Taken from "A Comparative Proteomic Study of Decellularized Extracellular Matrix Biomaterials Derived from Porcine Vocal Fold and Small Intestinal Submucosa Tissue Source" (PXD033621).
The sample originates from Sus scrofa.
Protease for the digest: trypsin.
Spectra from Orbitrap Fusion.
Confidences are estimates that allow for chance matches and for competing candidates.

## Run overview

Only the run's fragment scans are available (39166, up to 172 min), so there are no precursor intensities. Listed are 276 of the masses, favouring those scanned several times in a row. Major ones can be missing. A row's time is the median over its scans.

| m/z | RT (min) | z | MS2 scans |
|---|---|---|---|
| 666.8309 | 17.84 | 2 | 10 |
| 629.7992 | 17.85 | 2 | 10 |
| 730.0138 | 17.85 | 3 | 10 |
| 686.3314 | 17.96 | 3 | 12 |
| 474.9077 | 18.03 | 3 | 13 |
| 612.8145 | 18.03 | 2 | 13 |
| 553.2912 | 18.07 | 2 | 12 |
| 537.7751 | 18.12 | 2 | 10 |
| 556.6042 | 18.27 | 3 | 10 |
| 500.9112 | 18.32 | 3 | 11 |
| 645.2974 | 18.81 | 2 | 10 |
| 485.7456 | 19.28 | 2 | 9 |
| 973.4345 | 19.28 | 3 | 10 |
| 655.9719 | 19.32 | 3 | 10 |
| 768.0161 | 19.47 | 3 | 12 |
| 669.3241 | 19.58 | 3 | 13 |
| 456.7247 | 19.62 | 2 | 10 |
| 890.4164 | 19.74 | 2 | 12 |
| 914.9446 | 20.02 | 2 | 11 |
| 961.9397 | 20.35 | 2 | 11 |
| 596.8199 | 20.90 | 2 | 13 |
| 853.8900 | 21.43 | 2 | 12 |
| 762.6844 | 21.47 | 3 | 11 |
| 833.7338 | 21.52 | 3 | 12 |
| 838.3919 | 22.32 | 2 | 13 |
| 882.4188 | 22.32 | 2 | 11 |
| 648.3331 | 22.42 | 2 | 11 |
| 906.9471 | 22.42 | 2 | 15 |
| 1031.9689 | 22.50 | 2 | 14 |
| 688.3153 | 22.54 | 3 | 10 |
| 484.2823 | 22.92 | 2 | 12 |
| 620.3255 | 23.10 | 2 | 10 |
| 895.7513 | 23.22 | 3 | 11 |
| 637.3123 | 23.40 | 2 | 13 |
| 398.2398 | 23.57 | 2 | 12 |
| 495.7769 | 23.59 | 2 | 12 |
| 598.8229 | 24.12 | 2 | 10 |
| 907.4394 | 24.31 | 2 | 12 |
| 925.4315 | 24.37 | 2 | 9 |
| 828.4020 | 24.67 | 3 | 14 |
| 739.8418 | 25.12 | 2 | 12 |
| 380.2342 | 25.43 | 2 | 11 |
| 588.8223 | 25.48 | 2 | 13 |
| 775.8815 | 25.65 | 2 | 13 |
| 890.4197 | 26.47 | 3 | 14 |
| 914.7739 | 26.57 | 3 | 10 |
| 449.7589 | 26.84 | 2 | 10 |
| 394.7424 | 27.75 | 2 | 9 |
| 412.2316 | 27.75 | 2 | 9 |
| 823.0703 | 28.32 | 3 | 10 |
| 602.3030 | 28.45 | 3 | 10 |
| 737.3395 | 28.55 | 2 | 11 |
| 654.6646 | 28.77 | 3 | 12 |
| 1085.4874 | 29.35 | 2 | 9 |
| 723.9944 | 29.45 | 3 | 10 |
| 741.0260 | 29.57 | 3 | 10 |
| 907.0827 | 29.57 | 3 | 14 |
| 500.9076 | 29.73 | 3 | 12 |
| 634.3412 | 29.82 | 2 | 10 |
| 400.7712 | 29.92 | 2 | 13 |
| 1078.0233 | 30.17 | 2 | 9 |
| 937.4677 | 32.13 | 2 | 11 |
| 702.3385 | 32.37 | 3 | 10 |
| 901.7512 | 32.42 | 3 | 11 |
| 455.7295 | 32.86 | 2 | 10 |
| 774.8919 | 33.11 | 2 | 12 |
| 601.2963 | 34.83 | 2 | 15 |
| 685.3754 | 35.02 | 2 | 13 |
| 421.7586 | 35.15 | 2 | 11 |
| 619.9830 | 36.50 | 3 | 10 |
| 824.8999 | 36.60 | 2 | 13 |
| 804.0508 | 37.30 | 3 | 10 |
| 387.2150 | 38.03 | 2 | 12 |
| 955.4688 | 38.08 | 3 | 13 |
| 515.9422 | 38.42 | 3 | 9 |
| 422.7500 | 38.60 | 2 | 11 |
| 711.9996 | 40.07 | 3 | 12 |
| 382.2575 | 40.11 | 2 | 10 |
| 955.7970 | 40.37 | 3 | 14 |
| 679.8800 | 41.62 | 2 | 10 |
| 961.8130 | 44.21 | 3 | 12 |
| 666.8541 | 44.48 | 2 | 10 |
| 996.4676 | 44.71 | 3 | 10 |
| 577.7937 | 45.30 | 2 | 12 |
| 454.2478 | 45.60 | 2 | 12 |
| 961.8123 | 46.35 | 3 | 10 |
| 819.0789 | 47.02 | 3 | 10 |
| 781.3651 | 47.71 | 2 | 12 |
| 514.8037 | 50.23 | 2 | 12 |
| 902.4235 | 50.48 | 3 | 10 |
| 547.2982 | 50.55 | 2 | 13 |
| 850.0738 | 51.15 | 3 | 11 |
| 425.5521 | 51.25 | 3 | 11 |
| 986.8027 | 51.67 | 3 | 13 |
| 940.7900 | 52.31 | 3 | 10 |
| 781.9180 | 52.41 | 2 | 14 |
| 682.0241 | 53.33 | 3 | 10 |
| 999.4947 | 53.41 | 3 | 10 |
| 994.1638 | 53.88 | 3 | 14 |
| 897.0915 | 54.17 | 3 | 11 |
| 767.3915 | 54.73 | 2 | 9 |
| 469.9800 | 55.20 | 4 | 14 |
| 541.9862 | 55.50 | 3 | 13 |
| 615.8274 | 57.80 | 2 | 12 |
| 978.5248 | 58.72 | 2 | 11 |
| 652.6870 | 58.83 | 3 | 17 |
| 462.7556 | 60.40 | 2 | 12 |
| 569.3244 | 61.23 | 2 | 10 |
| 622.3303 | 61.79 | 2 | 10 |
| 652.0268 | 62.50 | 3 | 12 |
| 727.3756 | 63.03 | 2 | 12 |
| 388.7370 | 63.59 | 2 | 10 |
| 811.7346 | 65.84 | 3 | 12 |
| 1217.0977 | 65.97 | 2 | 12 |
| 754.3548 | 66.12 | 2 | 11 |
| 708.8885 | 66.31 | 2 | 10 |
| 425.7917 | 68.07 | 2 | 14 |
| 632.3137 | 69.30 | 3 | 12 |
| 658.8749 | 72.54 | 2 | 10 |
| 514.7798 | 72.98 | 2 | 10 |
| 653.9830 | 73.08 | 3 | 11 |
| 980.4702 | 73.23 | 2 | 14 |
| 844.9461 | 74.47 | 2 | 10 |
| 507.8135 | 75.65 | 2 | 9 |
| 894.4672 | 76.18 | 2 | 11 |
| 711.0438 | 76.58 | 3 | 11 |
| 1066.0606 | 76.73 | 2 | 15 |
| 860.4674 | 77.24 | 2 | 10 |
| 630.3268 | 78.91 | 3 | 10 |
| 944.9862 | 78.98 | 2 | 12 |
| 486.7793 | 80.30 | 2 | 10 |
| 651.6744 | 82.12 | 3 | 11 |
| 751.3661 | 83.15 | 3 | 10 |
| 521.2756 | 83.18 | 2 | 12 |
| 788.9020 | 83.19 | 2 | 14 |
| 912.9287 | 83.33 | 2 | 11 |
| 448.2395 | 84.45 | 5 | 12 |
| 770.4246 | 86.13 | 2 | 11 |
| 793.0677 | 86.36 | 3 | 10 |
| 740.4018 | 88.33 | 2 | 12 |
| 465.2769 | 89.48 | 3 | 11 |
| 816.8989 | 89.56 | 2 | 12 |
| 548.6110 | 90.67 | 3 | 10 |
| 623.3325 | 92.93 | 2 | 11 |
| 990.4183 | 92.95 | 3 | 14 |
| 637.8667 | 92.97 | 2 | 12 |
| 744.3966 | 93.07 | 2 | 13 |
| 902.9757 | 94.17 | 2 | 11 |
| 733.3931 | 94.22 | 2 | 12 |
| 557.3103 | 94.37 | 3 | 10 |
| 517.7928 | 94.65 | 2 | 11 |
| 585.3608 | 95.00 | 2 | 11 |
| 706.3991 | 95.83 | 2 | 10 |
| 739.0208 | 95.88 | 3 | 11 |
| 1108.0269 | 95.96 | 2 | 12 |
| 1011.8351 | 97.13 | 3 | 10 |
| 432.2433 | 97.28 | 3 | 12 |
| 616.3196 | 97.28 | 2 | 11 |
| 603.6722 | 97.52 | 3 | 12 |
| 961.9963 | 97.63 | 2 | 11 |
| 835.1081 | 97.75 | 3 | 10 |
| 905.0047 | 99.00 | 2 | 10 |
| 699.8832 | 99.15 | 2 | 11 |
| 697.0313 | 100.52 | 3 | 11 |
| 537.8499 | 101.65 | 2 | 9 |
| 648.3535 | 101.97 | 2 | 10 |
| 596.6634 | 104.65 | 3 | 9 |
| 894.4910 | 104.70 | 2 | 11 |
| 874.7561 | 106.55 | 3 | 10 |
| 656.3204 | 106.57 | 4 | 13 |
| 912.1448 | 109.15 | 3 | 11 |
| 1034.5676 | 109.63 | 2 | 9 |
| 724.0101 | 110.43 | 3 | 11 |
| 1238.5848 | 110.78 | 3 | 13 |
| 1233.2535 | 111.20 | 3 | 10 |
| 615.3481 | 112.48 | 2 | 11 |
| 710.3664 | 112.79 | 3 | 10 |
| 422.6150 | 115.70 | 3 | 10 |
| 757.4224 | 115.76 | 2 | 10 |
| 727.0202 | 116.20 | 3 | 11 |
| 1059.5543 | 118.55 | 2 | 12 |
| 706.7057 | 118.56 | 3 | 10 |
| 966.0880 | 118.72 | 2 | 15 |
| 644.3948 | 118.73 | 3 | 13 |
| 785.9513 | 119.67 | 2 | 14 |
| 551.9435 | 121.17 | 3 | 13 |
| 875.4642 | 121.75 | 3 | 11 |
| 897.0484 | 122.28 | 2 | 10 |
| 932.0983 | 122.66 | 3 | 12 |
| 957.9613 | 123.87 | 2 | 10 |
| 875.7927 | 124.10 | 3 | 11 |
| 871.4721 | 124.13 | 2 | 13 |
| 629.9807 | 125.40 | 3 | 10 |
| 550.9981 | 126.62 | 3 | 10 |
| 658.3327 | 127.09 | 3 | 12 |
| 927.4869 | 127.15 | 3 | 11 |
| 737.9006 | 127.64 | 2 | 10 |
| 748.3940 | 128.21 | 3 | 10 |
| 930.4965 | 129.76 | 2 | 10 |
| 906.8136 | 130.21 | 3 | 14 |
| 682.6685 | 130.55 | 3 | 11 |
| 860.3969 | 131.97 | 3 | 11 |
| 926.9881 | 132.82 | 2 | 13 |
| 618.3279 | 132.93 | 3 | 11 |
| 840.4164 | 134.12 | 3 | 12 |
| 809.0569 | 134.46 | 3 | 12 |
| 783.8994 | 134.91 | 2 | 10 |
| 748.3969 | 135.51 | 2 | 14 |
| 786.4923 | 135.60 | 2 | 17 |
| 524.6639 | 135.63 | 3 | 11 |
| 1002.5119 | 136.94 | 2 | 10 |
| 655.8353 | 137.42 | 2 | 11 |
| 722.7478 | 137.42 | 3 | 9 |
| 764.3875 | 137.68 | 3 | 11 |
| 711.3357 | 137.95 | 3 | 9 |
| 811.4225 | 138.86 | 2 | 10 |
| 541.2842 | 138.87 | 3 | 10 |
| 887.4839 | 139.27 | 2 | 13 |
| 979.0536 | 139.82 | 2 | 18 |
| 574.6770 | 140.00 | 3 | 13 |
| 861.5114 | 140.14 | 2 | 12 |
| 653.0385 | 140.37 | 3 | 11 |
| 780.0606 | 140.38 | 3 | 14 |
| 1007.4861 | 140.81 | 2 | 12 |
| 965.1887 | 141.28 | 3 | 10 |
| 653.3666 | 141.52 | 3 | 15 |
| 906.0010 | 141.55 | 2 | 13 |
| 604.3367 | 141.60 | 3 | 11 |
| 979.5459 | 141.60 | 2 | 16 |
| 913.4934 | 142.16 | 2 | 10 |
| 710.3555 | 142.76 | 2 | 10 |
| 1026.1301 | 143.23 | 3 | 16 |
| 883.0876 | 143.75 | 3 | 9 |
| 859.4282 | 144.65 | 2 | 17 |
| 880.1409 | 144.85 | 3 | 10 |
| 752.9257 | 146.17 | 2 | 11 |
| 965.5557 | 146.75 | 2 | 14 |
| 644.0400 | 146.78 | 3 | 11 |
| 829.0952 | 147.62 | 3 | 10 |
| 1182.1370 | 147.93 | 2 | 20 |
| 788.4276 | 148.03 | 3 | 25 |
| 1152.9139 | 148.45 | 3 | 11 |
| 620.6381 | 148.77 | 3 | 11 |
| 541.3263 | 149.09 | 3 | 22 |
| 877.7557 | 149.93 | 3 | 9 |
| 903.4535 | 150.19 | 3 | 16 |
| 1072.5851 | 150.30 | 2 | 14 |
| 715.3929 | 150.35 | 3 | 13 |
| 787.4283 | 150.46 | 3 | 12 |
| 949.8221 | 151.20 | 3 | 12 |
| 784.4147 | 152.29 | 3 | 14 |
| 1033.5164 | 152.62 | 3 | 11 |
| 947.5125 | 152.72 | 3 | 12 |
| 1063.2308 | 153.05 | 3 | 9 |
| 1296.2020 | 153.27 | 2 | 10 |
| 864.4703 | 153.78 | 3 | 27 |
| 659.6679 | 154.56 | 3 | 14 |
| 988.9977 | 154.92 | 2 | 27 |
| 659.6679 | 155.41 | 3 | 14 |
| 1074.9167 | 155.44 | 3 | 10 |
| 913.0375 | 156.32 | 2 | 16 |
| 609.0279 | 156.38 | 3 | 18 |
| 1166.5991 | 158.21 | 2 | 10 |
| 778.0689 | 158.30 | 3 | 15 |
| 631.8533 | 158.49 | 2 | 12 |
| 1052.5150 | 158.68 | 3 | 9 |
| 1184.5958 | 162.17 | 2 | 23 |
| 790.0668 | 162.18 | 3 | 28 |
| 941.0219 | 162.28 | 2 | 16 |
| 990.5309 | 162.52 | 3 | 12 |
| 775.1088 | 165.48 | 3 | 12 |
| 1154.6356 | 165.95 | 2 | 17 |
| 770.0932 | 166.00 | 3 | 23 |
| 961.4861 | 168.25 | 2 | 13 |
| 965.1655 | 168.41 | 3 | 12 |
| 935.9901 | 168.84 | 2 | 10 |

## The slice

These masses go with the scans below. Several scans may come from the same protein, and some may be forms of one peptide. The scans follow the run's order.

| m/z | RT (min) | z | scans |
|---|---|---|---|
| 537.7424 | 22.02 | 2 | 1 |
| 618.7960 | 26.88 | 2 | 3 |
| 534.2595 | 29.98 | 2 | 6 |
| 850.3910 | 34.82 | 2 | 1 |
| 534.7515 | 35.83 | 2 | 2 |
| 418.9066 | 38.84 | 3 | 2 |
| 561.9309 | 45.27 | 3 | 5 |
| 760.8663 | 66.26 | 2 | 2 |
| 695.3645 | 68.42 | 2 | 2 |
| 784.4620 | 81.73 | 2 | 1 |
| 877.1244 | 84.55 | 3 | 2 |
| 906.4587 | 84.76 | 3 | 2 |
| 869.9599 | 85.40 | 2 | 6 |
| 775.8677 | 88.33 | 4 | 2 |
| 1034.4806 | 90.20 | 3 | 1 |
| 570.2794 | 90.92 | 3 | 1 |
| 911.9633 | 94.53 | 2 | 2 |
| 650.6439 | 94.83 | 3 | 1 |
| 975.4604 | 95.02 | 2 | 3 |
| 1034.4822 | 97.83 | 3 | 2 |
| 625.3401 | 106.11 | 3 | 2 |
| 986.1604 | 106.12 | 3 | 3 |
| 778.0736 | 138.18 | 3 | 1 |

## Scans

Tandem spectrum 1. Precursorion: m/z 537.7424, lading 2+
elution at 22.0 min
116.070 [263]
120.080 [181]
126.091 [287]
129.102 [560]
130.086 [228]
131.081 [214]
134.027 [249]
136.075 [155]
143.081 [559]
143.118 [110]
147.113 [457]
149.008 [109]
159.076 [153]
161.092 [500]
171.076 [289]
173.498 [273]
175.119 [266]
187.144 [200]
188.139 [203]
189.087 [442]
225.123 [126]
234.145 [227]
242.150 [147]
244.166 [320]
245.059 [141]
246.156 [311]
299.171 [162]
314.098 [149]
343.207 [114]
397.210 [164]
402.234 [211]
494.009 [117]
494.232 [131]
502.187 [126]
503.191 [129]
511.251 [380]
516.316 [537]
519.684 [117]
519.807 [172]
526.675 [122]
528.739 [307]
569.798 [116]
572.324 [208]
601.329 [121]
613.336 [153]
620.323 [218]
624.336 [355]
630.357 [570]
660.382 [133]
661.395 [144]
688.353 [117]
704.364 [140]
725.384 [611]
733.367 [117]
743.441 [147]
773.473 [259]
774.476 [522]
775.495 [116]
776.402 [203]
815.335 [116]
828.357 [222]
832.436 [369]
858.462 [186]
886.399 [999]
Assignments: 129.102 -> y1-H2O | 130.086 -> y1-NH3 | 136.075 -> imm Y | 147.113 -> y1 | 161.092 -> a2 | 171.076 -> b2-H2O | 189.087 -> b2 | 234.145 -> y2 | 397.210 -> y3 | 494.232 -> y8^2 | 511.251 -> y4 | 528.739 -> precursor-H2O^2 | 624.336 -> y5 | 725.384 -> y6 | 886.399 -> y7
Plausible peptides:
1. STC(cm)TINYSK	0.99

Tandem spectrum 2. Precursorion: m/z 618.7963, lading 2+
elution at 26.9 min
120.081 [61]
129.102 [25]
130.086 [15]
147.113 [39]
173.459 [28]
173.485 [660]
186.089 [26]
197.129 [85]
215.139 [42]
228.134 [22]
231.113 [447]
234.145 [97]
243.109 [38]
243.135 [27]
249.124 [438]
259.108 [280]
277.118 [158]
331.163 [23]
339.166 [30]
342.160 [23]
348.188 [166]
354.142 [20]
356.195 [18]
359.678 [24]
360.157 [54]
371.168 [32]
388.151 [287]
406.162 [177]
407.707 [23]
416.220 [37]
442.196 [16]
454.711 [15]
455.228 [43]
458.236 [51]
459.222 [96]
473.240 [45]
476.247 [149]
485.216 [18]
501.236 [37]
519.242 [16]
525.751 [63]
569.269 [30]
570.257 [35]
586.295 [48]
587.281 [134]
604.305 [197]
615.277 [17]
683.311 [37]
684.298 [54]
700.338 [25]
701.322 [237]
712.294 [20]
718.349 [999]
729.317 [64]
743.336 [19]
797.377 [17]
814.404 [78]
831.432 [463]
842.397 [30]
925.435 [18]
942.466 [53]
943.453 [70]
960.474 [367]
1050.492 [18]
Assignments: 120.081 -> imm F | 129.102 -> y1-H2O | 130.086 -> y1-NH3 | 147.113 -> y1 | 215.139 -> internal EI-CO | 228.134 -> internal IN | 234.145 -> y2 | 243.109 -> internal NQ | 243.135 -> internal EI | 249.124 -> a2 | 259.108 -> b2-H2O | 277.118 -> b2 | 331.163 -> y3-NH3 | 348.188 -> y3 | 356.195 -> internal INQ | 359.678 -> y6^2 | 371.168 -> internal NQQ | 388.151 -> b3-H2O | 406.162 -> b3 | 407.707 -> y7-NH3^2 | 416.220 -> y7^2 | 458.236 -> y4-H2O | 459.222 -> y4-NH3 | 476.247 -> y4 | 501.236 -> b4-H2O | 519.242 -> b4 | 586.295 -> y5-H2O | 587.281 -> y5-NH3 | 604.305 -> y5 | 615.277 -> b5-H2O | 700.338 -> y6-H2O | 701.322 -> y6-NH3 | 718.349 -> y6 | 743.336 -> b6-H2O | 814.404 -> y7-NH3 | 831.432 -> y7 | 942.466 -> y8-H2O | 943.453 -> y8-NH3 | 960.474 -> y8
Plausible peptides:
1. EFEINQQNSK	0.99

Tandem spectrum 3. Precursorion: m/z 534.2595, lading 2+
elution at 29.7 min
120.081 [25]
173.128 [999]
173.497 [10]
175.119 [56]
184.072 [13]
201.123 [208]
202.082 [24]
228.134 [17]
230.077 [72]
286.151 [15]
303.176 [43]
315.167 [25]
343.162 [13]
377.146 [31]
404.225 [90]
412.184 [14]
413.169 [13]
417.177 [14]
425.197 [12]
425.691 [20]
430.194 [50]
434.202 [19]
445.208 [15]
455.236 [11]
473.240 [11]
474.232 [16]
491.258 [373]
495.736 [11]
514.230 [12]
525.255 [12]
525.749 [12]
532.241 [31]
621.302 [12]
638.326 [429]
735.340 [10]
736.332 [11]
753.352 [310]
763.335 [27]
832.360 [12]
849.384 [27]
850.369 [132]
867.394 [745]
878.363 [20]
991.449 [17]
Assignments: 120.081 -> imm F | 173.128 -> a2 | 175.119 -> y1 | 201.123 -> b2 | 202.082 -> internal ND-CO | 228.134 -> internal LN | 230.077 -> internal ND | 286.151 -> y2-NH3 | 303.176 -> y2 | 315.167 -> b3 | 343.162 -> internal LND | 377.146 -> internal NDF | 404.225 -> y3 | 412.184 -> b4-H2O | 413.169 -> b4-NH3 | 425.197 -> y7-H2O^2 | 425.691 -> y7-NH3^2 | 430.194 -> b4 | 434.202 -> y7^2 | 474.232 -> y4-NH3 | 491.258 -> y4 | 525.255 -> precursor-H2O^2 | 525.749 -> precursor-NH3^2 | 621.302 -> y5-NH3 | 638.326 -> y5 | 735.340 -> y6-H2O | 736.332 -> y6-NH3 | 753.352 -> y6 | 849.384 -> y7-H2O | 850.369 -> y7-NH3 | 867.394 -> y7
Plausible peptides:
1. SLNDFSTQR	0.99

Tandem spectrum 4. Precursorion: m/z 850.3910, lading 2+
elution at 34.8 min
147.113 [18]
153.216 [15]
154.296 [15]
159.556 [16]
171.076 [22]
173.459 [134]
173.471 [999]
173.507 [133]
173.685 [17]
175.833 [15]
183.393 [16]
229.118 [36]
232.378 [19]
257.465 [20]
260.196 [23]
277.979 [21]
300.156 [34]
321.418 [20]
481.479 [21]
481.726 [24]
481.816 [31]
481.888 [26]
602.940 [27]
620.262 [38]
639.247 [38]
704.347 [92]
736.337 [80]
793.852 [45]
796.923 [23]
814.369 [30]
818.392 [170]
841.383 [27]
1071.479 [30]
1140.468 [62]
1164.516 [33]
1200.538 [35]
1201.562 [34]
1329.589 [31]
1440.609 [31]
Assignments: 147.113 -> y1 | 229.118 -> b2 | 260.196 -> y2 | 300.156 -> b3 | 736.337 -> y12^2 | 793.852 -> y13^2 | 814.369 -> y6 | 818.392 -> precursor-CH4SO^2 | 841.383 -> precursor-H2O^2 | 1164.516 -> b10 | 1200.538 -> y9 | 1329.589 -> y10 | 1440.609 -> b12
Plausible peptides:
1. IDAAEEEKYDM(ox)EIK	0.99

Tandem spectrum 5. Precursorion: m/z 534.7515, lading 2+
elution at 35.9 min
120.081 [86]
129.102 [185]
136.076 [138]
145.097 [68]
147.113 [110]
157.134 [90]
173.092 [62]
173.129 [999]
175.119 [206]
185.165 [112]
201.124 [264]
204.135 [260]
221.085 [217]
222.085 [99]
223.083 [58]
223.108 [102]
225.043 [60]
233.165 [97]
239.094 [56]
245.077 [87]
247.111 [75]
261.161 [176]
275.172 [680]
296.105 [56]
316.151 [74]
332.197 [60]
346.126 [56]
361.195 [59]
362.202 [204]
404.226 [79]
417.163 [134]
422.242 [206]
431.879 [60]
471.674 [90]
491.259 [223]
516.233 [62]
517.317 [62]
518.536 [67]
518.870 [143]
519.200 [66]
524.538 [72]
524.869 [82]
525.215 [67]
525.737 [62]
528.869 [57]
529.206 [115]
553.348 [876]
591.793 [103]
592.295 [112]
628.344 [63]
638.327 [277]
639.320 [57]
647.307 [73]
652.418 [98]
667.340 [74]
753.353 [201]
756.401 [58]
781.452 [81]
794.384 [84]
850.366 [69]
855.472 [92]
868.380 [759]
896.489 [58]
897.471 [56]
Against scan 3, the neutral mass is about 0.98 Da heavier. Shared peaks include scan 3's b2, y1, y3, y4, y5 and y6. Shifted by that mass: that scan's b3 to 316.151, y7 to 868.380.
Assignments: 120.081 -> imm F | 173.129 -> a2 | 175.119 -> y1 | 201.124 -> b2 | 316.151 -> b3 | 404.226 -> y3 | 491.259 -> y4 | 638.327 -> y5 | 753.353 -> y6 | 850.366 -> y7-H2O | 868.380 -> y7
Plausible peptides:
1. SLN(deam)DFSTQR	0.99

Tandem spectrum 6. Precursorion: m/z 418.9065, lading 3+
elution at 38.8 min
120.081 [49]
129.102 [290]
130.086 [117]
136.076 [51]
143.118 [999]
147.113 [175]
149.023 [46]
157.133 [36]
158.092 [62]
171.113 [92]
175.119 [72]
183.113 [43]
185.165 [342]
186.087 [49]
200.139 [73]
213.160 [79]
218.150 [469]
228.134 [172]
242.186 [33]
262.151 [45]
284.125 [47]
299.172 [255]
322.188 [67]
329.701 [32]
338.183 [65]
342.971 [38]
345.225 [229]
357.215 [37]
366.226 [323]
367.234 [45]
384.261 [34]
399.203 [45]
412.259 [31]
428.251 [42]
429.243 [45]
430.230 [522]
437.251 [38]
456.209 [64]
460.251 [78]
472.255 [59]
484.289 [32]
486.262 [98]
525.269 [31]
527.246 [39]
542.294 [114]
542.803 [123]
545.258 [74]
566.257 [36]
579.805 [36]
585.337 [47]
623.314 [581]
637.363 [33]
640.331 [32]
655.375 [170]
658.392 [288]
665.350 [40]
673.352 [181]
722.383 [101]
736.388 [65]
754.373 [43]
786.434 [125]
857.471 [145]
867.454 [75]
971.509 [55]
Assignments: 129.102 -> y1-H2O | 130.086 -> y1-NH3 | 143.118 -> a2 | 147.113 -> y1 | 158.092 -> internal NA-CO | 171.113 -> b2 | 186.087 -> internal NA | 200.139 -> y2-H2O | 218.150 -> y2 | 228.134 -> internal IN | 242.186 -> internal IK | 284.125 -> internal PDA | 299.172 -> internal INA | 357.215 -> internal IKD | 428.251 -> internal AIKD | 429.243 -> y8^2 | 430.230 -> y4 | 456.209 -> internal KDPD | 486.262 -> y9^2 | 527.246 -> y5-H2O | 542.803 -> y10^2 | 545.258 -> y5 | 673.352 -> y6 | 786.434 -> y7 | 857.471 -> y8 | 971.509 -> y9
Plausible peptides:
1. GIINAIKDPDAK	0.99

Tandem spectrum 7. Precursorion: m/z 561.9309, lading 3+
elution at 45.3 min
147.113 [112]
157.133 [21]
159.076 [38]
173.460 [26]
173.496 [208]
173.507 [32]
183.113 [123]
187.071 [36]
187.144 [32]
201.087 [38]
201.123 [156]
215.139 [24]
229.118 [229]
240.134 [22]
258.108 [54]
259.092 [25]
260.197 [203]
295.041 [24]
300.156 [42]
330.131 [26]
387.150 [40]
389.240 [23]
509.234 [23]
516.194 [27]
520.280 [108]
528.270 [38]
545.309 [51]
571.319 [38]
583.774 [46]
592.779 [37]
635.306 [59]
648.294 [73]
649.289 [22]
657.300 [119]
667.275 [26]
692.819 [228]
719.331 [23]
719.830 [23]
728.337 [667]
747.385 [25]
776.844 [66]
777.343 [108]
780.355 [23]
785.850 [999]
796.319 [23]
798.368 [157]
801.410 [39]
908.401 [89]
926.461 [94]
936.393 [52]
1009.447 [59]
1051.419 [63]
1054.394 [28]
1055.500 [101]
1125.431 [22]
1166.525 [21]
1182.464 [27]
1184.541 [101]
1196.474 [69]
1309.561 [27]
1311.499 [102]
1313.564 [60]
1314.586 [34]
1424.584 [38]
Relative to scan 4, this peptide measures about 16.00 Da lighter. The peaks in common include scan 4's b2, b3, y1 and y2. Shifted by that mass, divided by the ion's charge: that scan's b12 to 1424.584, y6 to 798.368, y9 to 1184.541, y12^2 to 728.337, y13^2 to 785.850.
Assignments: 147.113 -> y1 | 159.076 -> internal DA-CO | 187.071 -> internal DA | 201.087 -> internal AE | 201.123 -> a2 | 229.118 -> b2 | 258.108 -> internal DAA | 259.092 -> internal EE | 260.197 -> y2 | 300.156 -> b3 | 330.131 -> internal AEE | 387.150 -> internal DAAE | 389.240 -> y3 | 520.280 -> y4 | 583.774 -> y9-H2O^2 | 592.779 -> y9^2 | 635.306 -> y5 | 648.294 -> y10-H2O^2 | 657.300 -> y10^2 | 692.819 -> y11^2 | 719.331 -> y12-H2O^2 | 719.830 -> y12-NH3^2 | 728.337 -> y12^2 | 776.844 -> y13-H2O^2 | 777.343 -> y13-NH3^2 | 780.355 -> y6-H2O | 785.850 -> y13^2 | 798.368 -> y6 | 926.461 -> y7 | 1055.500 -> y8 | 1184.541 -> y9 | 1424.584 -> b12
Plausible peptides:
1. IDAAEEEKYDMEIK	0.99

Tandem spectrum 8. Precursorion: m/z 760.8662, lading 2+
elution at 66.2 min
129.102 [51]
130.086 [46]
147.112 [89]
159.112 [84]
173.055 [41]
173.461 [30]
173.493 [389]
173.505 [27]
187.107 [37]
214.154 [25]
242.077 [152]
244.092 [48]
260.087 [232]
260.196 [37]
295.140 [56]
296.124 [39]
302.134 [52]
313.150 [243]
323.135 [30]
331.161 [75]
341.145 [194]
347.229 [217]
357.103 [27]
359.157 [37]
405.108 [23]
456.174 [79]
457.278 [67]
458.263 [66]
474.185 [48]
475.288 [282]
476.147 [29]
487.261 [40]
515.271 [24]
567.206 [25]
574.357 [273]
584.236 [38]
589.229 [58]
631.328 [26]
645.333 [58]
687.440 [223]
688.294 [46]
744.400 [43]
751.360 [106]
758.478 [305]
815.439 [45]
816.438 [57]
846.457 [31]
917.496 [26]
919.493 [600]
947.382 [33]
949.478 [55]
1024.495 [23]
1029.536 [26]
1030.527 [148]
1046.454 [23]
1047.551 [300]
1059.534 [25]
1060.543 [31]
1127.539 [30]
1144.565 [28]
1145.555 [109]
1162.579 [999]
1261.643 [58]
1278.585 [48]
Assignments: 129.102 -> y1-H2O | 130.086 -> y1-NH3 | 147.112 -> y1 | 159.112 -> internal SV-CO | 173.055 -> b2 | 187.107 -> internal SV | 242.077 -> b3-H2O | 244.092 -> internal DQ | 260.087 -> b3 | 260.196 -> y2 | 302.134 -> internal DSV | 331.161 -> a4 | 341.145 -> b4-H2O | 347.229 -> y3 | 359.157 -> b4 | 405.108 -> internal DQC(cm) | 456.174 -> b5-H2O | 457.278 -> y4-H2O | 458.263 -> y4-NH3 | 474.185 -> b5 | 475.288 -> y4 | 476.147 -> internal DQC(cm)A | 515.271 -> y9-H2O^2 | 574.357 -> y5 | 584.236 -> b6-H2O | 631.328 -> y11^2 | 687.440 -> y6 | 758.478 -> y7 | 919.493 -> y8 | 947.382 -> b9 | 1029.536 -> y9-H2O | 1030.527 -> y9-NH3 | 1046.454 -> b10 | 1047.551 -> y9 | 1144.565 -> y10-H2O | 1145.555 -> y10-NH3 | 1162.579 -> y10 | 1261.643 -> y11
Plausible peptides:
1. GDSVDQC(cm)ALVQSIK	0.99
Apparently also in the isolation window: QLGC(cm)GWAVSAPGSAR (2+), giving 487.261 -> y5 | 645.333 -> y7 | 744.400 -> y8 | 815.439 -> y9

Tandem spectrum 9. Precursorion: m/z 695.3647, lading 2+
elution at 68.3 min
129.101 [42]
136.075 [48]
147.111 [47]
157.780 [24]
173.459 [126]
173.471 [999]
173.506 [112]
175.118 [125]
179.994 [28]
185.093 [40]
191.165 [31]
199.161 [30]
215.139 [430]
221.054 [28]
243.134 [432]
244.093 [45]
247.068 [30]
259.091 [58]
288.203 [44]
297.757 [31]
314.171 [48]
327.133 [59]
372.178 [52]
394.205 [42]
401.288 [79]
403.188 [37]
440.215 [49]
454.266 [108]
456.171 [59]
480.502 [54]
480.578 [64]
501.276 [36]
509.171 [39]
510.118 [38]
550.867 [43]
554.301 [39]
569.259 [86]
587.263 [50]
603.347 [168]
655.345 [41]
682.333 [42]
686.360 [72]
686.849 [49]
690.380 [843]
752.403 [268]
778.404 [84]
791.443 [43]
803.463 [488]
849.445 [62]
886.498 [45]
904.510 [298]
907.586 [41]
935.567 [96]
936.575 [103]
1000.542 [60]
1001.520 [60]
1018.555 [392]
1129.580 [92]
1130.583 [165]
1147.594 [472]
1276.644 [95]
Assignments: 175.118 -> y1 | 215.139 -> a2 | 243.134 -> b2 | 244.093 -> internal EN | 259.091 -> internal EE | 288.203 -> y2 | 372.178 -> b3 | 401.288 -> y3 | 569.259 -> b5-H2O | 587.263 -> b5 | 603.347 -> y5 | 686.360 -> precursor-H2O^2 | 686.849 -> precursor-NH3^2 | 690.380 -> y6 | 803.463 -> y7 | 886.498 -> y8-H2O | 904.510 -> y8 | 1000.542 -> y9-H2O | 1001.520 -> y9-NH3 | 1018.555 -> y9 | 1129.580 -> y10-H2O | 1147.594 -> y10 | 1276.644 -> y11
Plausible peptides:
1. IEENTLSSDLLR	0.99

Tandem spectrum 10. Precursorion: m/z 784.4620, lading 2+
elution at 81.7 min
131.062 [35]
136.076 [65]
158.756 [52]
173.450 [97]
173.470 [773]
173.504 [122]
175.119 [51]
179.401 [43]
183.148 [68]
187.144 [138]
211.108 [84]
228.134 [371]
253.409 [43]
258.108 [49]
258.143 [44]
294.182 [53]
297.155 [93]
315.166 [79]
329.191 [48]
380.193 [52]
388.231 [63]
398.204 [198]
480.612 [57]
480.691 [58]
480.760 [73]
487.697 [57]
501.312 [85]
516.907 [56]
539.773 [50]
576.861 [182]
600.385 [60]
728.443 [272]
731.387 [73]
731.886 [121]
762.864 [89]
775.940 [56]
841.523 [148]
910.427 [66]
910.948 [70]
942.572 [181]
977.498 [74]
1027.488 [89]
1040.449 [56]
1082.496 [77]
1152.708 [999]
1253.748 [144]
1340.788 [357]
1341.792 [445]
Assignments: 175.119 -> y1 | 211.108 -> b2-NH3 | 228.134 -> b2 | 297.155 -> b3-H2O | 315.166 -> b3 | 388.231 -> y3 | 398.204 -> b4-H2O | 501.312 -> y4 | 576.861 -> y10^2 | 600.385 -> y5 | 728.443 -> y6 | 775.940 -> precursor-NH3^2 | 841.523 -> y7 | 942.572 -> y8 | 1152.708 -> y10 | 1253.748 -> y11 | 1340.788 -> y12 | 1341.792 -> y12 M+1
Plausible peptides:
1. VQSTPLTIQVINVR	0.99

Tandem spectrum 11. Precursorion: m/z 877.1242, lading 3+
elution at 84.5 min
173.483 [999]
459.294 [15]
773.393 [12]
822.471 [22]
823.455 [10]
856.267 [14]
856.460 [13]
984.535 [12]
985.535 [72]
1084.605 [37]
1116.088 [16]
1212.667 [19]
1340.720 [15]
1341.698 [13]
Assignments: 459.294 -> y5 | 773.393 -> b14^2 | 822.471 -> y8 | 984.535 -> y18^2 | 985.535 -> y9 | 1084.605 -> y10 | 1212.667 -> y11 | 1340.720 -> y12
Plausible peptides:
1. VGNEYVTKGQNVQQVYYSIGALAK	0.90

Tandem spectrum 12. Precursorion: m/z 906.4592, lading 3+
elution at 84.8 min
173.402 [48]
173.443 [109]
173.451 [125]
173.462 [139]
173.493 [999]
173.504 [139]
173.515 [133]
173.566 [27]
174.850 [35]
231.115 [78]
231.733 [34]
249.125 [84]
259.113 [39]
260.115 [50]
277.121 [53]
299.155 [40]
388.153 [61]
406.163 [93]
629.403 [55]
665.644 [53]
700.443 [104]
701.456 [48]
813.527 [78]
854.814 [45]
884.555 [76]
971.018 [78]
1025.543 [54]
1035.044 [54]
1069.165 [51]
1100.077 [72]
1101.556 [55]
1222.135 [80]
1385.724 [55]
Assignments: 249.125 -> a2 | 259.113 -> b2-H2O | 277.121 -> b2 | 388.153 -> b3-H2O | 406.163 -> b3 | 629.403 -> y5 | 700.443 -> y6 | 813.527 -> y7 | 884.555 -> y8 | 1100.077 -> y19^2 | 1385.724 -> y12
Plausible peptides:
1. EFEIN(deam)QQNSKIEDEQALALQLQK	0.35
2. EFEINQQN(deam)SKIEDEQALALQLQK	0.35
3. EFEINQ(deam)QNSKIEDEQALALQLQK	0.10
4. EFEINQQ(deam)NSKIEDEQALALQLQK	0.10
5. other	0.10

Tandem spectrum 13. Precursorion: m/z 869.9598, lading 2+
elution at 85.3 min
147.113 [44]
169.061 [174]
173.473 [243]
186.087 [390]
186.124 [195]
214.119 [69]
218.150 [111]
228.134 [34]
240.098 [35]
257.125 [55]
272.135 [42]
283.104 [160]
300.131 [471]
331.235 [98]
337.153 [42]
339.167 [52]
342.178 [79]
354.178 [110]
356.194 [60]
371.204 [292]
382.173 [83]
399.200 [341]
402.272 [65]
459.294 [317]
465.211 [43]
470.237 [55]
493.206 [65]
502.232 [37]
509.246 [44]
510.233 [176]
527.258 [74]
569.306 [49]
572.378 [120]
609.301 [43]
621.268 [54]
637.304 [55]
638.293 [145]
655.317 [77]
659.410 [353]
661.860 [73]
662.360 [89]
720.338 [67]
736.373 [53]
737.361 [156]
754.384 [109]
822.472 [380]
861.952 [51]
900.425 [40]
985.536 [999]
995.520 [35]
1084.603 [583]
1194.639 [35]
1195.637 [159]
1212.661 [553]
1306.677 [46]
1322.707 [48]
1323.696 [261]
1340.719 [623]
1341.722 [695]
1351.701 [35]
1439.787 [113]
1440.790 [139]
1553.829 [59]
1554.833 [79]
Compared with scan 11, this peptide measures about 890.45 Da lighter. Shared peaks include scan 11's y5, y8, y9, y10, y11 and y12.
Assignments: 147.113 -> y1 | 169.061 -> b2-NH3 | 186.087 -> b2 | 186.124 -> internal NV-CO | 214.119 -> internal NV | 218.150 -> y2 | 228.134 -> internal VQ | 257.125 -> internal QQ | 272.135 -> a3 | 283.104 -> b3-NH3 | 300.131 -> b3 | 331.235 -> y3 | 342.178 -> internal QNV | 356.194 -> internal VQQ | 371.204 -> a4 | 382.173 -> b4-NH3 | 399.200 -> b4 | 402.272 -> y4 | 459.294 -> y5 | 470.237 -> internal QNVQ | 509.246 -> b5-H2O | 510.233 -> b5-NH3 | 527.258 -> b5 | 572.378 -> y6 | 637.304 -> b6-H2O | 638.293 -> b6-NH3 | 655.317 -> b6 | 659.410 -> y7 | 661.860 -> y12-H2O^2 | 662.360 -> y12-H2O^2 M+1 | 736.373 -> b7-H2O | 737.361 -> b7-NH3 | 754.384 -> b7 | 822.472 -> y8 | 900.425 -> b8-NH3 | 985.536 -> y9 | 1084.603 -> y10 | 1195.637 -> y11-NH3 | 1212.661 -> y11 | 1322.707 -> y12-H2O | 1323.696 -> y12-NH3 | 1340.719 -> y12 | 1341.722 -> y12 M+1 | 1439.787 -> y13 | 1440.790 -> y13 M+1 | 1553.829 -> y14 | 1554.833 -> y14 M+1
Plausible peptides:
1. GQNVQQVYYSIGALAK	0.99

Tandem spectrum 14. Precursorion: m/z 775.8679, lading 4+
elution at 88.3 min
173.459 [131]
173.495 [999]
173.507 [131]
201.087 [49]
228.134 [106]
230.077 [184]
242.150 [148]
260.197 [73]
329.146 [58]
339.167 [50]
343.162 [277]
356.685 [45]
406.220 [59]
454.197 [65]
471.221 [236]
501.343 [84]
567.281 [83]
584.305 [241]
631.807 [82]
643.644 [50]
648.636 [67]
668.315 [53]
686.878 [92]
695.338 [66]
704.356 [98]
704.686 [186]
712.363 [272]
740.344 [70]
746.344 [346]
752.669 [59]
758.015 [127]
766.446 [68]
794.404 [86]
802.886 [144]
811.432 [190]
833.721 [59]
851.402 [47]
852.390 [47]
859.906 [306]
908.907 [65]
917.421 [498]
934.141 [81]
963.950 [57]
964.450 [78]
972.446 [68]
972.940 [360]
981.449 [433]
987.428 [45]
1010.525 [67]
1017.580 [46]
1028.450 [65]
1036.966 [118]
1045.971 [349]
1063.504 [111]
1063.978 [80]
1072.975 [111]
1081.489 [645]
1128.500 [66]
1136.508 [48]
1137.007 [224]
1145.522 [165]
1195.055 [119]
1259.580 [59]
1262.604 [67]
Assignments: 201.087 -> internal AE | 228.134 -> internal QV | 230.077 -> b2 | 242.150 -> internal LQ | 260.197 -> y2 | 329.146 -> internal QAE | 343.162 -> b3 | 454.197 -> b4-NH3 | 471.221 -> b4 | 501.343 -> y4 | 567.281 -> b5-NH3 | 584.305 -> b5 | 631.807 -> y10^2 | 695.338 -> b6-NH3 | 712.363 -> b6 | 746.344 -> y12^2 | 794.404 -> b7-NH3 | 802.886 -> y13^2 | 811.432 -> b7 | 859.906 -> y14^2 | 908.907 -> y15-NH3^2 | 917.421 -> y15^2 | 972.446 -> y16-H2O^2 | 972.940 -> y16-NH3^2 | 981.449 -> y16^2 | 1010.525 -> b9 | 1036.966 -> y17-H2O^2 | 1045.971 -> y17^2 | 1072.975 -> y18-NH3^2 | 1081.489 -> y18^2 | 1136.508 -> y19-H2O^2 | 1137.007 -> y19-NH3^2 | 1145.522 -> y19^2 | 1195.055 -> y20^2 | 1262.604 -> y10
Plausible peptides:
1. NDLQLQVQAEQDNLNDAEERC(cm)DQLIK	0.99

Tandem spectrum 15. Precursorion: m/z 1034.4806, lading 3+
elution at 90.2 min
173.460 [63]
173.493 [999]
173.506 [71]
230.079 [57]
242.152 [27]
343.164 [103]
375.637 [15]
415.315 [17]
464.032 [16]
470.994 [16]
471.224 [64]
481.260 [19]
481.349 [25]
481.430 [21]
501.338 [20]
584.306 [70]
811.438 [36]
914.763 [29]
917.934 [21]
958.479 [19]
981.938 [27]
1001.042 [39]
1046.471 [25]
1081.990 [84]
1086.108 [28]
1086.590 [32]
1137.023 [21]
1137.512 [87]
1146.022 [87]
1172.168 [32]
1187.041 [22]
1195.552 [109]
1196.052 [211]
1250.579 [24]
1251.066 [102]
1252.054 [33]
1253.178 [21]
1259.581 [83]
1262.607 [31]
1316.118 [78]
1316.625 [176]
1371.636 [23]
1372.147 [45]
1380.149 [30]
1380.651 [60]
Assignments: 230.079 -> b2 | 343.164 -> b3 | 471.224 -> b4 | 501.338 -> y4 | 584.306 -> b5 | 811.438 -> b7 | 917.934 -> y15^2 | 981.938 -> y16^2 | 1046.471 -> y17^2 | 1081.990 -> y18^2 | 1137.023 -> y19-H2O^2 | 1137.512 -> y19-NH3^2 | 1146.022 -> y19^2 | 1187.041 -> y20-NH3^2 | 1195.552 -> y20^2 | 1196.052 -> y20^2 M+1 | 1250.579 -> y21-H2O^2 | 1251.066 -> y21-NH3^2 | 1259.581 -> y21^2 | 1262.607 -> y10 | 1316.118 -> y22^2 | 1316.625 -> y22^2 M+1 | 1371.636 -> y23-NH3^2 | 1372.147 -> y23-NH3^2 M+1 | 1380.149 -> y23^2 | 1380.651 -> y23^2 M+1
Plausible peptides:
1. NDLQLQVQAEQDN(deam)LNDAEERC(cm)DQLIK	0.45
2. NDLQLQVQAEQDNLN(deam)DAEERC(cm)DQLIK	0.35
3. NDLQLQVQAEQ(deam)DNLNDAEERC(cm)DQLIK	0.05
The site of the modification is ambiguous.

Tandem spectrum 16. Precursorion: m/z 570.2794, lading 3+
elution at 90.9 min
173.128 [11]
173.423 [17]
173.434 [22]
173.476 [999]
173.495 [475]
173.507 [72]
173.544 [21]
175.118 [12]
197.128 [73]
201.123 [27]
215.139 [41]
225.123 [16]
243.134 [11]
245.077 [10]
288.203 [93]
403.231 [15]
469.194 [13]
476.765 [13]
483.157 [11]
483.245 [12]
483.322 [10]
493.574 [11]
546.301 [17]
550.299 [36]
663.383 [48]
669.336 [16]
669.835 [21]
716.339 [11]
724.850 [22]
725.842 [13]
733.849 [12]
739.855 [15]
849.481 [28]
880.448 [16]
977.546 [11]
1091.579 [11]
Assignments: 175.118 -> y1 | 215.139 -> a2 | 225.123 -> b2-H2O | 243.134 -> b2 | 288.203 -> y2 | 403.231 -> y3 | 469.194 -> b4-H2O | 546.301 -> y8^2 | 550.299 -> y4 | 663.383 -> y5 | 669.336 -> y10^2 | 669.835 -> y10^2 M+1 | 724.850 -> y11-H2O^2 | 733.849 -> y11^2 | 849.481 -> y6 | 977.546 -> y7 | 1091.579 -> y8
Plausible peptides:
1. ELEDMNQK(cm)LFDLR	0.75
2. other	0.25

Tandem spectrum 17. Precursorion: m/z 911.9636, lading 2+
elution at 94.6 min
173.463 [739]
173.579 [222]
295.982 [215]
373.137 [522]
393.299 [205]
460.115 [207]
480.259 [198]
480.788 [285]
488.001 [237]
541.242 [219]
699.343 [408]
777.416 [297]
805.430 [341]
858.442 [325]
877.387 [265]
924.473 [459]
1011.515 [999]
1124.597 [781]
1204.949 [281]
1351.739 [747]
Assignments: 373.137 -> b3 | 699.343 -> b6 | 777.416 -> y8 | 924.473 -> y9 | 1011.515 -> y10 | 1124.597 -> y11 | 1351.739 -> y13
Plausible peptides:
1. DEQVNLLSFTGSTQVGK	0.90

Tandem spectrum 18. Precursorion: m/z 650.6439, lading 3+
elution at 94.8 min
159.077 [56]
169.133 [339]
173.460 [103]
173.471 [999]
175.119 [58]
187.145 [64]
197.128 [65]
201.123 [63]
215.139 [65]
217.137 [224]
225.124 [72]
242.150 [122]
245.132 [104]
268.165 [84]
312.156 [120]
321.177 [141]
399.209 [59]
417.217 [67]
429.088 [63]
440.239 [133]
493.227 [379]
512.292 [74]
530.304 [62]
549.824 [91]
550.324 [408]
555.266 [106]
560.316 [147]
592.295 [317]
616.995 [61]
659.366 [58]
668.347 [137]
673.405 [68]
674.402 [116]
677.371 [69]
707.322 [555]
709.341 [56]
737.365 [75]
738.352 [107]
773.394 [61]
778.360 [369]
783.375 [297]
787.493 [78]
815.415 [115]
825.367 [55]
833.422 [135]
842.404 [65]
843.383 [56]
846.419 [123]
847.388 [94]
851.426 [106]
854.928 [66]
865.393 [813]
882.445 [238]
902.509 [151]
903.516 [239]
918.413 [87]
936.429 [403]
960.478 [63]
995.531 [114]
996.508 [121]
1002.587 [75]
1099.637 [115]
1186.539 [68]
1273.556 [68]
Assignments: 159.077 -> internal AS | 187.145 -> internal TL-CO | 197.128 -> internal TL-H2O | 215.139 -> internal TL | 217.137 -> a2 | 245.132 -> b2 | 321.177 -> y3 | 399.209 -> b4-H2O | 417.217 -> b4 | 493.227 -> y5 | 512.292 -> b5-H2O | 530.304 -> b5 | 592.295 -> y6 | 659.366 -> b6-H2O | 677.371 -> b6 | 707.322 -> y7 | 778.360 -> y8 | 833.422 -> b8-H2O | 847.388 -> y9-H2O | 865.393 -> y9 | 918.413 -> y10-H2O | 936.429 -> y10 | 1273.556 -> y13
Plausible peptides:
1. LMATLFSSYASADVGDSSK	0.99

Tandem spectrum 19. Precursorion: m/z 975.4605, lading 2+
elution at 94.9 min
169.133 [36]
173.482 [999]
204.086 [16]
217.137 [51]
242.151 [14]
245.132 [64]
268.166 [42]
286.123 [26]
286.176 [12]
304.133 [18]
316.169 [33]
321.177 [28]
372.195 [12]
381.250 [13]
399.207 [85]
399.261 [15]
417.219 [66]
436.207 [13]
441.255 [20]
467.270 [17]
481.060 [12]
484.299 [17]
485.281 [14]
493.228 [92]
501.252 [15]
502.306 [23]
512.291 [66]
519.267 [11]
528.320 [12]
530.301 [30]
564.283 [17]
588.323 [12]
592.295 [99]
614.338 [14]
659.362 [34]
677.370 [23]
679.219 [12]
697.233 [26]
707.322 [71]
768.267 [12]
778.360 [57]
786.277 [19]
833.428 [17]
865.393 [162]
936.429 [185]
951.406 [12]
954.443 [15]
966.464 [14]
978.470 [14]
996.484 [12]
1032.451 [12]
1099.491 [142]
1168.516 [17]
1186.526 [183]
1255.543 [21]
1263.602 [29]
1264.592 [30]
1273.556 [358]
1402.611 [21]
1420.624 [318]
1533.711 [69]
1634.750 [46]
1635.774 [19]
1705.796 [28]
The same neutral mass as scan 18, in a different charge state and at about the same time. Recurring here: scan 18's y3, y5, y6, y7, y8, y9, y10 and y13.
Assignments: 217.137 -> a2 | 245.132 -> b2 | 268.166 -> internal ATL-H2O | 286.123 -> internal MAT-H2O | 286.176 -> internal ATL | 304.133 -> internal MAT | 316.169 -> b3 | 321.177 -> y3 | 399.207 -> b4-H2O | 417.219 -> b4 | 436.207 -> y4 | 493.228 -> y5 | 502.306 -> a5 | 512.291 -> b5-H2O | 530.301 -> b5 | 592.295 -> y6 | 659.362 -> b6-H2O | 677.370 -> b6 | 707.322 -> y7 | 778.360 -> y8 | 833.428 -> b8-H2O | 865.393 -> y9 | 936.429 -> y10 | 966.464 -> precursor-H2O^2 | 996.484 -> b9-H2O | 1099.491 -> y11 | 1168.516 -> y12-H2O | 1186.526 -> y12 | 1255.543 -> y13-H2O | 1273.556 -> y13 | 1402.611 -> y14-H2O | 1420.624 -> y14 | 1533.711 -> y15 | 1634.750 -> y16 | 1705.796 -> y17
Plausible peptides:
1. LMATLFSSYASADVGDSSK	0.99

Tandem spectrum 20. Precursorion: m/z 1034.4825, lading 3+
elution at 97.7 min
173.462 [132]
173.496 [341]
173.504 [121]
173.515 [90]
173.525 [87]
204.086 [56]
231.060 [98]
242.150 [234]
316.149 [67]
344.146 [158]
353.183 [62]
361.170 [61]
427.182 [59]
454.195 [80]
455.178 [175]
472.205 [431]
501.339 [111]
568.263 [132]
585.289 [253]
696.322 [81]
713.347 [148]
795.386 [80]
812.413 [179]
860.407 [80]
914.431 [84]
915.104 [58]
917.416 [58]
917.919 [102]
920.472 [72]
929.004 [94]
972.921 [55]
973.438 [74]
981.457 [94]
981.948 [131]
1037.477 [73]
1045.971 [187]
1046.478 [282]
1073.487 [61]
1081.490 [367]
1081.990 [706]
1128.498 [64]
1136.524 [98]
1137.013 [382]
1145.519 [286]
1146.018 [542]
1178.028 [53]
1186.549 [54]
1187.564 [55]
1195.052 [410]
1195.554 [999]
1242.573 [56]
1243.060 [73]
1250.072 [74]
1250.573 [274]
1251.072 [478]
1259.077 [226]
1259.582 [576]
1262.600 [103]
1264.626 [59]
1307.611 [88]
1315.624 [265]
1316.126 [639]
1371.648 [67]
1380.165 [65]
Compared with scan 14, this peptide measures about 0.98 Da heavier. The peaks in common include scan 14's y4, y10, y15^2, y16^2, y17^2, y18^2, y19^2 and y20^2. Shifted by that mass: that scan's b2 to 231.060, b3 to 344.146, b4 to 472.205, b5 to 585.289, b6 to 713.347.
Assignments: 231.060 -> b2 | 242.150 -> internal LQ | 316.149 -> a3 | 344.146 -> b3 | 454.195 -> b4-H2O | 455.178 -> b4-NH3 | 472.205 -> b4 | 501.339 -> y4 | 568.263 -> b5-NH3 | 585.289 -> b5 | 696.322 -> b6-NH3 | 713.347 -> b6 | 795.386 -> b7-NH3 | 812.413 -> b7 | 917.416 -> y15^2 | 917.919 -> y15^2 M+1 | 981.457 -> y16^2 | 1045.971 -> y17^2 | 1046.478 -> y17^2 M+1 | 1081.490 -> y18^2 | 1081.990 -> y18^2 M+1 | 1136.524 -> y19-H2O^2 | 1137.013 -> y19-NH3^2 | 1145.519 -> y19^2 | 1146.018 -> y19^2 M+1 | 1186.549 -> y20-NH3^2 | 1195.052 -> y20^2 | 1195.554 -> y20^2 M+1 | 1250.072 -> y21-H2O^2 | 1250.573 -> y21-NH3^2 | 1251.072 -> y21-NH3^2 M+1 | 1259.077 -> y21^2 | 1259.582 -> y21^2 M+1 | 1262.600 -> y10 | 1315.624 -> y22^2 | 1316.126 -> y22^2 M+1
Plausible peptides:
1. N(deam)DLQLQVQAEQDNLNDAEERC(cm)DQLIK	0.85
2. other	0.15

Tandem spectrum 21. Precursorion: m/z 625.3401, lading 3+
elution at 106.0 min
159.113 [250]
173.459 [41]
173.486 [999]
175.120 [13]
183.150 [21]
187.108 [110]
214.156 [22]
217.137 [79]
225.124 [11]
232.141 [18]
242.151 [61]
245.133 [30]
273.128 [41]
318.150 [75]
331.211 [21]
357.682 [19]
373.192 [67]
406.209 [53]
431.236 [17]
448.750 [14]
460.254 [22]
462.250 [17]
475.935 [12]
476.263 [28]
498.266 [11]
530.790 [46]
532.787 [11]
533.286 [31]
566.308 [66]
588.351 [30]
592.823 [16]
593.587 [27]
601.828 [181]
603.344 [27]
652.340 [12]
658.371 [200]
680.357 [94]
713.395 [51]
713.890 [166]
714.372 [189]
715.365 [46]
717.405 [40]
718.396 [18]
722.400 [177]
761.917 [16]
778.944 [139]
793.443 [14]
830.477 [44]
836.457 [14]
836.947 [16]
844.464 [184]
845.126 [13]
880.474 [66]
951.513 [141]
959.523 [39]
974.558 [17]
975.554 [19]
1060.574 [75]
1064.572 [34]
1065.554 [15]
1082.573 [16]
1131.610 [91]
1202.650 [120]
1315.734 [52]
Assignments: 159.113 -> a2 | 175.120 -> y1 | 187.108 -> b2 | 214.156 -> internal LQ-CO | 217.137 -> internal ML-CO | 232.141 -> y2 | 242.151 -> internal LQ | 245.133 -> internal ML | 318.150 -> b3 | 331.211 -> y3 | 373.192 -> internal MLQ | 431.236 -> b4 | 460.254 -> y4 | 530.790 -> y9^2 | 566.308 -> y10^2 | 588.351 -> y5 | 592.823 -> y11-H2O^2 | 601.828 -> y11^2 | 658.371 -> y12^2 | 713.395 -> y13-H2O^2 | 713.890 -> y13-NH3^2 | 722.400 -> y13^2 | 778.944 -> y14^2 | 830.477 -> y7 | 844.464 -> y15^2 | 959.523 -> y8 | 1060.574 -> y9 | 1131.610 -> y10 | 1202.650 -> y11 | 1315.734 -> y12
Plausible peptides:
1. SVMLQIAATELEKEVGR	0.99

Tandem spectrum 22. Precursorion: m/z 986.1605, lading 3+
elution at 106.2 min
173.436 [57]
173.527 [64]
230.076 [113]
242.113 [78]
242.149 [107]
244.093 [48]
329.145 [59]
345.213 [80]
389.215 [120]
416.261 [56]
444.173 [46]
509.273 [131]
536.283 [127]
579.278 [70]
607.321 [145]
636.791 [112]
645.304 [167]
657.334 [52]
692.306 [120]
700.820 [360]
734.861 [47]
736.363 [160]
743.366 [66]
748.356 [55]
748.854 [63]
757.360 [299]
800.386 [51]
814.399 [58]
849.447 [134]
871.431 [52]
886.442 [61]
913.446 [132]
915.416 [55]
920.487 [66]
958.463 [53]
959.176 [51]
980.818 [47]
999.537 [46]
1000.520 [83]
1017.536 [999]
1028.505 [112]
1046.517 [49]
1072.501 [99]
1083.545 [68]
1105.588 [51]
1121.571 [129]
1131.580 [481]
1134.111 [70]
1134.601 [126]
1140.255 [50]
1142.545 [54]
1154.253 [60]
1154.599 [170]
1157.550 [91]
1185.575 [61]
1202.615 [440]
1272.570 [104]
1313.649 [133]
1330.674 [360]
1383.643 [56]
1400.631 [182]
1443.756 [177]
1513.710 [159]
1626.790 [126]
Assignments: 230.076 -> b2 | 242.149 -> internal QI | 244.093 -> internal DQ | 329.145 -> b3 | 389.215 -> y4 | 444.173 -> b4 | 509.273 -> y10^2 | 536.283 -> y5 | 579.278 -> b11^2 | 607.321 -> y6 | 636.791 -> b12^2 | 657.334 -> y13-NH3^2 | 692.306 -> b13-NH3^2 | 700.820 -> b13^2 | 736.363 -> y7 | 748.356 -> b14-H2O^2 | 748.854 -> b14-NH3^2 | 849.447 -> y8 | 913.446 -> b17^2 | 915.416 -> b9 | 920.487 -> y9 | 999.537 -> y10-H2O | 1000.520 -> y10-NH3 | 1017.536 -> y10 | 1028.505 -> b10 | 1131.580 -> y11 | 1157.550 -> b11 | 1202.615 -> y12 | 1272.570 -> b12 | 1313.649 -> y13-NH3 | 1330.674 -> y13 | 1400.631 -> b13 | 1443.756 -> y14 | 1513.710 -> b14 | 1626.790 -> b15
Plausible peptides:
1. DNVN(deam)ANKGTLEDQIIQANPALEAFGNAK	0.90
2. DNVNAN(deam)KGTLEDQIIQANPALEAFGNAK	0.05
The site of the modification is ambiguous.

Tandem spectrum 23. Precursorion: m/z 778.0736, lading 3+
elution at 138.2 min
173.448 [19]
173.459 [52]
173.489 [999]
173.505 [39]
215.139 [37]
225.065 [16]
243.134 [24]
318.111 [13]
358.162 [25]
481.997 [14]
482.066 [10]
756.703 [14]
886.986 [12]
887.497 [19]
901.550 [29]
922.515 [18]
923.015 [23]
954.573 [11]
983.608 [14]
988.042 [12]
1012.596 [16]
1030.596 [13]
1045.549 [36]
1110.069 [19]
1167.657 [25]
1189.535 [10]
Assignments: 215.139 -> a2 | 243.134 -> b2 | 358.162 -> b3 | 901.550 -> y8 | 922.515 -> y16^2 | 923.015 -> y16^2 M+1 | 988.042 -> y17^2 | 1030.596 -> y9 | 1045.549 -> y18^2 | 1110.069 -> y19^2 | 1167.657 -> y10
Plausible peptides:
1. IEDMAMLTFLHEPAVLFNLK	0.90

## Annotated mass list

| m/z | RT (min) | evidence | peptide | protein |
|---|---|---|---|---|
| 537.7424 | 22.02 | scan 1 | STC(cm)TINYSK | Alpha-aminoadipic semialdehyde dehydrogenase (A0A481AQ46) |
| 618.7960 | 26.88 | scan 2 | EFEINQQNSK | Myosin-6 (A0A8D1Y1Z4) |
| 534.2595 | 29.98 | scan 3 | SLNDFSTQR | Myosin-6 (A0A8D1Y1Z4) |
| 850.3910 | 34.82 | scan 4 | IDAAEEEKYDM(ox)EIK | TNNI2 |
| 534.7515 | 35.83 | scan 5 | SLN(deam)DFSTQR | Myosin-6 (A0A8D1Y1Z4) |
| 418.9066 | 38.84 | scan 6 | GIINAIKDPDAK | NDUFA9 |
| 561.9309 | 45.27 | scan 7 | IDAAEEEKYDMEIK | TNNI2 |
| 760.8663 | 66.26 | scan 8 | GDSVDQC(cm)ALVQSIK | COL6A3 |
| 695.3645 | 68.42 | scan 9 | IEENTLSSDLLR | DSG3 |
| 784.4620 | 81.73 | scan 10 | VQSTPLTIQVINVR | DSG3 |
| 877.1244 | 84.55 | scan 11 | VGNEYVTKGQNVQQVYYSIGALAK | Myosin-6 (A0A8D1Y1Z4) |
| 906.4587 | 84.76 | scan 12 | EFEIN(deam)QQNSKIEDEQALALQLQK (uncertain) | Myosin-6 (A0A8D1Y1Z4) |
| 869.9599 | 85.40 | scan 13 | GQNVQQVYYSIGALAK | Myosin-6 (A0A8D1Y1Z4) |
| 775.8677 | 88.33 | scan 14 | NDLQLQVQAEQDNLNDAEERC(cm)DQLIK | Myosin-6 (A0A8D1Y1Z4) |
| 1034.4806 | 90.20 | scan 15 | NDLQLQVQAEQDN(deam)LNDAEERC(cm)DQLIK (site uncertain) | Myosin-6 (A0A8D1Y1Z4) |
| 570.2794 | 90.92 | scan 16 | ELEDMNQK(cm)LFDLR (uncertain) | TNNI2, if the peptide is right |
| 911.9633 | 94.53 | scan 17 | DEQVNLLSFTGSTQVGK | Alpha-aminoadipic semialdehyde dehydrogenase (A0A481AQ46) |
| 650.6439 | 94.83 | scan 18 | LMATLFSSYASADVGDSSK | Myosin-6 (A0A8D1Y1Z4) |
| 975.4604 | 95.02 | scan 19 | LMATLFSSYASADVGDSSK | Myosin-6 (A0A8D1Y1Z4) |
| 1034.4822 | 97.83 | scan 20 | N(deam)DLQLQVQAEQDNLNDAEERC(cm)DQLIK | Myosin-6 (A0A8D1Y1Z4) |
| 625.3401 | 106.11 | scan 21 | SVMLQIAATELEKEVGR | TNNI2 |
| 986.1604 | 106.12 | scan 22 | DNVN(deam)ANKGTLEDQIIQANPALEAFGNAK (site uncertain) | Myosin-6 (A0A8D1Y1Z4) |
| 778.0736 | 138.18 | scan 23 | IEDMAMLTFLHEPAVLFNLK | Myosin-6 (A0A8D1Y1Z4) |

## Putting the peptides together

- Scans 1 and 17: 2 peptides of Alpha-aminoadipic semialdehyde dehydrogenase (A0A481AQ46). These scans cover residues 282-298 and 538-546 of its 557 residues.
- Scans 2, 3, 5, 11, 12, 13, 14, 15, 18, 19, 20, 22 and 23: 9 peptides of Myosin-6 (LOC100736765, A0A8D1Y1Z4). These scans cover residues 87-106, 208-235, 407-430, 617-635, 887-912, 1086-1108 and 1271-1279 of its 1998 residues.
- Scans 4, 7 and 21: 2 peptides of Troponin I, cardiac muscle (TNNI2, Q4JH15). These scans cover residues 20-36 and 72-85 of its 182 residues. Scan 16 may belong here too.
- Scans 9 and 10: 2 peptides of Desmoglein 3 (DSG3, A0A8D1Z3H4). These scans cover residues 276-287 and 365-378 of its 989 residues.